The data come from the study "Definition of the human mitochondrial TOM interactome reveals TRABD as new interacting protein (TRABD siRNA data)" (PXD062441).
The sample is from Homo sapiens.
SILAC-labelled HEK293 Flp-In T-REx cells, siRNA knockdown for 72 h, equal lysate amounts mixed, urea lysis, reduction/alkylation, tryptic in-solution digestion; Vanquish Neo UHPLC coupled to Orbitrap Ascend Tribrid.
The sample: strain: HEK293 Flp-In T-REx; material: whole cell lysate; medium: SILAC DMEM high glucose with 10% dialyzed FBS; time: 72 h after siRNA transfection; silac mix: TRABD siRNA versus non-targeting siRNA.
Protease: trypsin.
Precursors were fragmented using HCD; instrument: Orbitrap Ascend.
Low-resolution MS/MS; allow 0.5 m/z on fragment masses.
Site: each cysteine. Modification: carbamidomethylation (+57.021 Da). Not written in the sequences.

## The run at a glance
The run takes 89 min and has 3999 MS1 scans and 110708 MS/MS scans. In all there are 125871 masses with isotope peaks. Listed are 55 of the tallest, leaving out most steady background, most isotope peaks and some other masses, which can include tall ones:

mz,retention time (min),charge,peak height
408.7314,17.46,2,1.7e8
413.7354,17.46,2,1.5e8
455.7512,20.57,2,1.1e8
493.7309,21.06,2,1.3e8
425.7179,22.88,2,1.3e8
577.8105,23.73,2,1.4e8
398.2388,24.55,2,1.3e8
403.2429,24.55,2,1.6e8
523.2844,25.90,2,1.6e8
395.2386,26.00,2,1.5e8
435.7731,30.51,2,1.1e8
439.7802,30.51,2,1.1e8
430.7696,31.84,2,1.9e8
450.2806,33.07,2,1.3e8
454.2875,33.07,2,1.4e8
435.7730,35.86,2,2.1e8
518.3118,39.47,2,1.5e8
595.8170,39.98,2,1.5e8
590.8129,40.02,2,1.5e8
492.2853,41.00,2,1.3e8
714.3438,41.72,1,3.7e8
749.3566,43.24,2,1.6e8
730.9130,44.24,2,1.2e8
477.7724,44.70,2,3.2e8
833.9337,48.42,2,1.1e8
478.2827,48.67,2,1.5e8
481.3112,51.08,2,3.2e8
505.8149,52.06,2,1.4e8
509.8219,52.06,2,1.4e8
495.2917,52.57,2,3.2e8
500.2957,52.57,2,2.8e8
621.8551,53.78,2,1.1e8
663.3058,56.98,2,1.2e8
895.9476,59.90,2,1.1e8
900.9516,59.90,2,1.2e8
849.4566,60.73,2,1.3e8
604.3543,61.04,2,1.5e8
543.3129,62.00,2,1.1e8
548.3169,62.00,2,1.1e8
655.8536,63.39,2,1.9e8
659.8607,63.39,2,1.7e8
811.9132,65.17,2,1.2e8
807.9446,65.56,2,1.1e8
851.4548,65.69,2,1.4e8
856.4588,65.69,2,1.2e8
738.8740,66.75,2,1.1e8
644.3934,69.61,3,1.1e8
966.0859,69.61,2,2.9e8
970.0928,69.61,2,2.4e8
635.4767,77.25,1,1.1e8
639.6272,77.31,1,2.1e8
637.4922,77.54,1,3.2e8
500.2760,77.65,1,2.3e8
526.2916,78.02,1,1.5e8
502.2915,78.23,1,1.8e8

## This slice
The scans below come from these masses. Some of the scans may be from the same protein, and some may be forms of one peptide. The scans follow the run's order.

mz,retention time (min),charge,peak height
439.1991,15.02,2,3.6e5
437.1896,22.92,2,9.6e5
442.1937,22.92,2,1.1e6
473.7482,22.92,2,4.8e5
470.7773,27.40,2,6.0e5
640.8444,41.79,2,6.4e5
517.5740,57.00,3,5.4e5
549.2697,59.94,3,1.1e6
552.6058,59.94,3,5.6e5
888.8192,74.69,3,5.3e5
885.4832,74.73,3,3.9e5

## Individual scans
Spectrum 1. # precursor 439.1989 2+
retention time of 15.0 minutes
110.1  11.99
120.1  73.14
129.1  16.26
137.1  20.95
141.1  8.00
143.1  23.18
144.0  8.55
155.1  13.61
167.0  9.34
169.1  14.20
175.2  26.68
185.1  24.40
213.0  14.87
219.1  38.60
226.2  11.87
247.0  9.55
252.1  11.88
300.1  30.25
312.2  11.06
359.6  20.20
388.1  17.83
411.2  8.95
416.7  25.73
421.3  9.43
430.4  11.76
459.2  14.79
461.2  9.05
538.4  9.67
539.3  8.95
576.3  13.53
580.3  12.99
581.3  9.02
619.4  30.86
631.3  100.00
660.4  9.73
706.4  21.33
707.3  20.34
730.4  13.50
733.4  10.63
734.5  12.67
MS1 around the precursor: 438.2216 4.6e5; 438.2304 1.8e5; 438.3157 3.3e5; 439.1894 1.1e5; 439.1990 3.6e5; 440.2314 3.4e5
Likeliest peptide: FVSEDDR(+10.01)
Posterior probability: 95%
Labelled peaks: 167.0 is y1-H2O, 185.1 is y1, 219.1 is a2, 247.0 is b2, 300.1 is y2, 430.4 is parent-H2O++, 631.3 is y5, 730.4 is y6

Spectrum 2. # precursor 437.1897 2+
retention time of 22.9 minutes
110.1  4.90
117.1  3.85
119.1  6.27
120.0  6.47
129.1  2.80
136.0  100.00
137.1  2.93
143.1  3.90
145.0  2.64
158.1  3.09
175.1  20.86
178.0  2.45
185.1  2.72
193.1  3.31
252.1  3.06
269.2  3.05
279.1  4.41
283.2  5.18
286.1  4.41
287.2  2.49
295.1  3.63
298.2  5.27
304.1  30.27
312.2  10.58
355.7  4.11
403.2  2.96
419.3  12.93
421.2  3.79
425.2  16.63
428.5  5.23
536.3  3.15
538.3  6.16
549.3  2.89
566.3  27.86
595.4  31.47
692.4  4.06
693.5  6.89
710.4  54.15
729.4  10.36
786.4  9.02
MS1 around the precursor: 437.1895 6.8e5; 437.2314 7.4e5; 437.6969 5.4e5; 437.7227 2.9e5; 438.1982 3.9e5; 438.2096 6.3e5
Likeliest peptide: SGYFDER
Posterior probability: 99%
Labelled peaks: 117.1 is a2, 120.0 is imm F, 136.0 is imm Y, 145.0 is b2, 158.1 is y1-NH3, 175.1 is y1, 286.1 is y2-H2O, 304.1 is y2, 419.3 is y3, 549.3 is y4-NH3, 566.3 is y4, 729.4 is y5, 786.4 is y6

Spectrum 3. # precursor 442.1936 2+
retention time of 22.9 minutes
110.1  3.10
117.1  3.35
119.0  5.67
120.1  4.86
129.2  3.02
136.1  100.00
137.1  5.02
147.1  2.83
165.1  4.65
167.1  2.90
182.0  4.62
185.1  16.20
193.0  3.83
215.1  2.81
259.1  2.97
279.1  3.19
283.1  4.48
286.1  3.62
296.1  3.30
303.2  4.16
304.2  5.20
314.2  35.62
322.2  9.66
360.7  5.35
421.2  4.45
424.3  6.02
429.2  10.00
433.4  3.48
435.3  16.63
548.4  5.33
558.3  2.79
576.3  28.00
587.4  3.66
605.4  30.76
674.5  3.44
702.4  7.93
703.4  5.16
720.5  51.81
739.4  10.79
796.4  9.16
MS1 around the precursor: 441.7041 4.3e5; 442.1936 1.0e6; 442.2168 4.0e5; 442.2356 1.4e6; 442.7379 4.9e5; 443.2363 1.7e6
Compared with scan 2, the neutral mass is about 10.01 Da heavier. Shifted by that mass: that scan's y1 to 185.1, y2 to 314.2, y3 to 429.2, y4 to 576.3, y5 to 739.4.
Likeliest peptide: SGYFDER(+10.01)
Posterior probability: 99%
Labelled peaks: 117.1 is a2, 136.1 is imm Y, 167.1 is y1-H2O, 185.1 is y1, 296.1 is y2-H2O, 314.2 is y2, 429.2 is y3, 558.3 is y4-H2O, 576.3 is y4, 739.4 is y5, 796.4 is y6

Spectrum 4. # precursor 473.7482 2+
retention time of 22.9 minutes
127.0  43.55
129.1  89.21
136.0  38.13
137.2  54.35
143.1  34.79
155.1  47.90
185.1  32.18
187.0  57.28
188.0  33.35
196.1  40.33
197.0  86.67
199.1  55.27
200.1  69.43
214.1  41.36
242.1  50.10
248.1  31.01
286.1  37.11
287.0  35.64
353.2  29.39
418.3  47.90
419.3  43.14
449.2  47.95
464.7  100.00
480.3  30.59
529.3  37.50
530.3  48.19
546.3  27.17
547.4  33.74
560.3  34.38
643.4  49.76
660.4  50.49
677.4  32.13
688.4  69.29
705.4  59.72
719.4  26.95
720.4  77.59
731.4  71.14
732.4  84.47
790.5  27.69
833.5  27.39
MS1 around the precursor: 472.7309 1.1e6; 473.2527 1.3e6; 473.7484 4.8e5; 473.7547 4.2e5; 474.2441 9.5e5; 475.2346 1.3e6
Likeliest peptide: QIQQYMK(+8.01)
Posterior probability: 99%
Labelled peaks: 136.0 is imm Y, 137.2 is y1-H2O, 155.1 is y1, 214.1 is a2, 242.1 is b2, 286.1 is y2, 353.2 is b3-NH3 or y5++, 449.2 is y3, 464.7 is parent-H2O++, 705.4 is y5

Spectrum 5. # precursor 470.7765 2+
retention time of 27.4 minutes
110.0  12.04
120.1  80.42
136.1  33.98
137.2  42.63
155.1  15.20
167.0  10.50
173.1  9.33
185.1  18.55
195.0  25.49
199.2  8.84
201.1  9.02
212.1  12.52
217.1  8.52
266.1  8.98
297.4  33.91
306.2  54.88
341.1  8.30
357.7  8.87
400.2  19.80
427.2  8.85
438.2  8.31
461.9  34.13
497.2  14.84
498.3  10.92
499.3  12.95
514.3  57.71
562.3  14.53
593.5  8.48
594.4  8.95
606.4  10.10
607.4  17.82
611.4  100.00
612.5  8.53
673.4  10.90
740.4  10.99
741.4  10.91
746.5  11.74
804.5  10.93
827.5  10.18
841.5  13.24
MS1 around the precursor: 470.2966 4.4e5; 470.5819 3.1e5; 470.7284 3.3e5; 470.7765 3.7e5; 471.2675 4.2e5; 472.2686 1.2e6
Likeliest peptide: K(+8.01)IEPFYK(+8.01)
Posterior probability: 40%
Also possible: other (confidence 60%)
Labelled peaks: 120.1 is imm F, 136.1 is imm Y, 137.2 is y1-H2O, 155.1 is y1, 461.9 is parent-H2O++, 562.3 is y4, 606.4 is b5-NH3, 673.4 is y5-H2O, 804.5 is y6

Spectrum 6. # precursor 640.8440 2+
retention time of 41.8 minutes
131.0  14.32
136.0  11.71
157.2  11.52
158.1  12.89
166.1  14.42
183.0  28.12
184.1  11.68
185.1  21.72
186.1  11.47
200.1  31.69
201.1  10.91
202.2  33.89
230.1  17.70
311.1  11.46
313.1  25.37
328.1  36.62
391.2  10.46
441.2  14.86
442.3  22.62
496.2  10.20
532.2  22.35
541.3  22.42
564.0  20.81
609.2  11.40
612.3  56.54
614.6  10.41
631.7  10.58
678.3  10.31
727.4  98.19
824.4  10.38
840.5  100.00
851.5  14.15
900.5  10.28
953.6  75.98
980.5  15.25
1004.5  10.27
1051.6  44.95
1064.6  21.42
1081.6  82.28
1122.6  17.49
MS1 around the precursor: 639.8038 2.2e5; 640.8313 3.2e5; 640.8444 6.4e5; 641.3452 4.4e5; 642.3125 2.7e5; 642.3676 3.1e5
Likeliest peptide: AQQLLDAVEQR(+10.01)
Posterior probability: 99%
Labelled peaks: 183.0 is b2-NH3, 185.1 is y1, 200.1 is b2, 311.1 is b3-NH3, 313.1 is y2, 328.1 is b3, 441.2 is b4, 442.3 is y3, 541.3 is y4, 612.3 is y5, 631.7 is parent-H2O++, 727.4 is y6, 840.5 is y7, 953.6 is y8, 1064.6 is y9-NH3, 1081.6 is y9

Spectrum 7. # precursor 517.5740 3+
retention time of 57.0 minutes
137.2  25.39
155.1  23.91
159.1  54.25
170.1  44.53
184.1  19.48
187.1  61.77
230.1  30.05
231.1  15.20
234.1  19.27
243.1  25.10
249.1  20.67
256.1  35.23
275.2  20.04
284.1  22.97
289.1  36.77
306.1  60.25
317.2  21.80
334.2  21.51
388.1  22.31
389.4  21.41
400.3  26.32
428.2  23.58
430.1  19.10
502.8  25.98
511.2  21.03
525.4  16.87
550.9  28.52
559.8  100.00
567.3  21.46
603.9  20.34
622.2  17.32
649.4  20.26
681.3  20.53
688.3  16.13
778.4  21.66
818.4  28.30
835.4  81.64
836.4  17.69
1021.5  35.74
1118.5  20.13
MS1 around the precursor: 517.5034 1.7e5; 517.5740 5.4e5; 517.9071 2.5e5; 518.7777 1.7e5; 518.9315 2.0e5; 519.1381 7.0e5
Likeliest peptide: WFVPWGPNHCDK(+8.01)
Posterior probability: 99%
Labelled peaks: 137.2 is y1-H2O, 155.1 is y1, 159.1 is imm W, 284.1 is y4++, 306.1 is a2, 334.2 is b2, 430.1 is y3, 511.2 is y8++, 550.9 is y9-H2O++, 559.8 is y9++, 567.3 is y4, 681.3 is y5, 778.4 is y6, 835.4 is y7, 836.4 is y7 isotope, 1021.5 is y8, 1118.5 is y9

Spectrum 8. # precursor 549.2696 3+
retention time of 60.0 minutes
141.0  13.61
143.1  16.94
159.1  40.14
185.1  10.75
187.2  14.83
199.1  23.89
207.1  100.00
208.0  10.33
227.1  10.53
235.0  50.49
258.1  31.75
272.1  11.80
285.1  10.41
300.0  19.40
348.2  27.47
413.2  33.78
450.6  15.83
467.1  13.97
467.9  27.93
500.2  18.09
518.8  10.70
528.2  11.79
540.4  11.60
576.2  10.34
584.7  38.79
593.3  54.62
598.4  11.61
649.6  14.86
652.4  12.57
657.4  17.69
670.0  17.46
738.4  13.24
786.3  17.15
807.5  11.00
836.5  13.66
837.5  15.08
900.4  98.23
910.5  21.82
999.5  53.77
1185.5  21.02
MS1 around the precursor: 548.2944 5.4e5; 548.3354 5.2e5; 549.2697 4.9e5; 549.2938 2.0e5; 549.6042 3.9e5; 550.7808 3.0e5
Likeliest peptide: SFLIWVNEEDHTR
Posterior probability: 99%
Labelled peaks: 159.1 is imm W, 207.1 is a2, 235.0 is b2, 258.1 is y2-H2O, 348.2 is b3, 413.2 is y3, 450.6 is y7++, 500.2 is y8++, 528.2 is y4, 593.3 is y9++, 649.6 is y10++, 657.4 is y5, 786.3 is y6, 900.4 is y7, 999.5 is y8, 1185.5 is y9

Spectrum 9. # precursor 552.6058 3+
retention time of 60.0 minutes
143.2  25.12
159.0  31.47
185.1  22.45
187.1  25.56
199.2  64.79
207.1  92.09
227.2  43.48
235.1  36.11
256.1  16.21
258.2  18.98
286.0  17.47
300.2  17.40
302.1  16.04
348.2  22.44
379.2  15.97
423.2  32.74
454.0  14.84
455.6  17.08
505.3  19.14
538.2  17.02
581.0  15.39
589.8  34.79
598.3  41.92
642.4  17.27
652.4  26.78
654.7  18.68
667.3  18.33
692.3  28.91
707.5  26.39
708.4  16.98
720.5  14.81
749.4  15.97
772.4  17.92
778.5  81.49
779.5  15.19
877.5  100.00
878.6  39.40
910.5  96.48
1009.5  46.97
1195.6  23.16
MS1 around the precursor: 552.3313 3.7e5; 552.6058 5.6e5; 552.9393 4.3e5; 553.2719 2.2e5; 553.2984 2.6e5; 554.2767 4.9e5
Relative to scan 8, the neutral mass is about 10.01 Da heavier. Shared peaks include that scan's b2 and b3. Shifted by that mass, divided by the ion's charge: scan 8's y3 to 423.2, y4 to 538.2, y5 to 667.3, y7 to 910.5, y7++ to 455.6.
Likeliest peptide: SFLIWVNEEDHTR(+10.01)
Posterior probability: 99%
Labelled peaks: 159.0 is imm W, 185.1 is y1, 207.1 is a2, 235.1 is b2, 286.0 is y2, 348.2 is b3, 423.2 is y3, 455.6 is y7++, 505.3 is y8++, 538.2 is y4, 598.3 is y9++, 654.7 is y10++, 667.3 is y5, 910.5 is y7, 1009.5 is y8, 1195.6 is y9

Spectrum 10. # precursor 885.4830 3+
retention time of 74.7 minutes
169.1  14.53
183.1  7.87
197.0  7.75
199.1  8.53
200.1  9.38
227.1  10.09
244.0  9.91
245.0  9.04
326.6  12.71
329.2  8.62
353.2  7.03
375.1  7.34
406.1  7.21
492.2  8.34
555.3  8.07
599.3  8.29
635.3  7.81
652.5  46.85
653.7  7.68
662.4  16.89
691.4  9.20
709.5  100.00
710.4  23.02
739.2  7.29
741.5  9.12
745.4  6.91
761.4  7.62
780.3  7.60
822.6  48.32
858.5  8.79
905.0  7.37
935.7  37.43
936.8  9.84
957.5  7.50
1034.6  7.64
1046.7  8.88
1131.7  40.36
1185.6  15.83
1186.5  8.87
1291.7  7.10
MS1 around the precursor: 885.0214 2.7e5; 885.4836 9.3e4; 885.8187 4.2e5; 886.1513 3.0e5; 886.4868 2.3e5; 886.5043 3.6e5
Likeliest peptide: FSSAVGLVTIVECCPVLLGPPLLGR
Posterior probability: 90%
Labelled peaks: 375.1 is b4-H2O, 492.2 is b5, 555.3 is y5, 635.3 is y6-NH3, 652.5 is y6, 662.4 is b7, 691.4 is y7-H2O, 709.5 is y7, 710.4 is y7 isotope, 761.4 is b8, 822.6 is y8, 935.7 is y9, 936.8 is y9 isotope, 957.5 is b10-H2O, 1034.6 is y10, 1046.7 is a11, 1131.7 is y11, 1185.6 is b12-H2O, 1186.5 is b12-H2O isotope, 1291.7 is y12

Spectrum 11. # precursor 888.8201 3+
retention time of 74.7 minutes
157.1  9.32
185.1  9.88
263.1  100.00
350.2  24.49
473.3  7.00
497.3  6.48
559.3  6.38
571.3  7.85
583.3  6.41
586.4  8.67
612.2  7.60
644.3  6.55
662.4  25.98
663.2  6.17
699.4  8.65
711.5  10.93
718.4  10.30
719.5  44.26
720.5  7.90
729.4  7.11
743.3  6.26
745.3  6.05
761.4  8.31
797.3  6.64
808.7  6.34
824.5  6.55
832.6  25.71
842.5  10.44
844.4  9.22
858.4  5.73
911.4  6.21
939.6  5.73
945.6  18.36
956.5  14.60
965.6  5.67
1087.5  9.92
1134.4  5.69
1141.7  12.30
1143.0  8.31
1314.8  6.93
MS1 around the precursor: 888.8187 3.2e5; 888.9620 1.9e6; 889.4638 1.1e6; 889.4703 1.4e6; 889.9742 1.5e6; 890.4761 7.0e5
Compared with scan 10, this peptide measures about 10.01 Da heavier. The peaks in common include scan 10's b8. Moved by the same mass: that scan's y6 to 662.4, y7 to 719.5, y8 to 832.6, y9 to 945.6, y11 to 1141.7.
Likeliest peptide: FSSAVGLVTIVECCPVLLGPPLLGR(+10.01)
Posterior probability: 90%
Labelled peaks: 185.1 is y1, 473.3 is y9++, 571.3 is y11++, 644.3 is b7-H2O, 662.4 is y6, 719.5 is y7, 720.5 is y7 isotope, 743.3 is b8-H2O, 761.4 is b8, 832.6 is y8, 844.4 is b9-H2O, 945.6 is y9, 1087.5 is y20++, 1141.7 is y11

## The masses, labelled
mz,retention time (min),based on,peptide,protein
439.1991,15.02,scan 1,FVSEDDR(+10.01),HSPA4
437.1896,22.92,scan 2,SGYFDER,CKMT1A
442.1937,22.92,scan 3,SGYFDER(+10.01),CKMT1A
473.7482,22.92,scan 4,QIQQYMK(+8.01),HSPA4
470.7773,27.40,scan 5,K(+8.01)IEPFYK(+8.01) (only a guess),"TBL3, if the peptide is right"
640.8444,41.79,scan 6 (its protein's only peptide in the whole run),AQQLLDAVEQR(+10.01),C1orf122 (rests on one peptide)
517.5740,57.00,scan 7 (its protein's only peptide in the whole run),WFVPWGPNHCDK(+8.01),WLS (rests on one peptide)
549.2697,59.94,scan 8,SFLIWVNEEDHTR,CKMT1A
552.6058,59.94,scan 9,SFLIWVNEEDHTR(+10.01),CKMT1A
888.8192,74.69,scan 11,FSSAVGLVTIVECCPVLLGPPLLGR(+10.01),SLC16A1
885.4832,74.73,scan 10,FSSAVGLVTIVECCPVLLGPPLLGR,SLC16A1

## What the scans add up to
- Scans 1 and 4: 2 peptides of Heat shock 70 kDa protein 4 (HSPA4, P34932). These scans cover residues 639-645 and 705-711 of its 840 residues.
- Scans 2, 3, 8 and 9: 2 peptides of Creatine kinase U-type, mitochondrial (CKMT1A, P12532). These scans cover residues 151-157 and 257-269 of its 417 residues.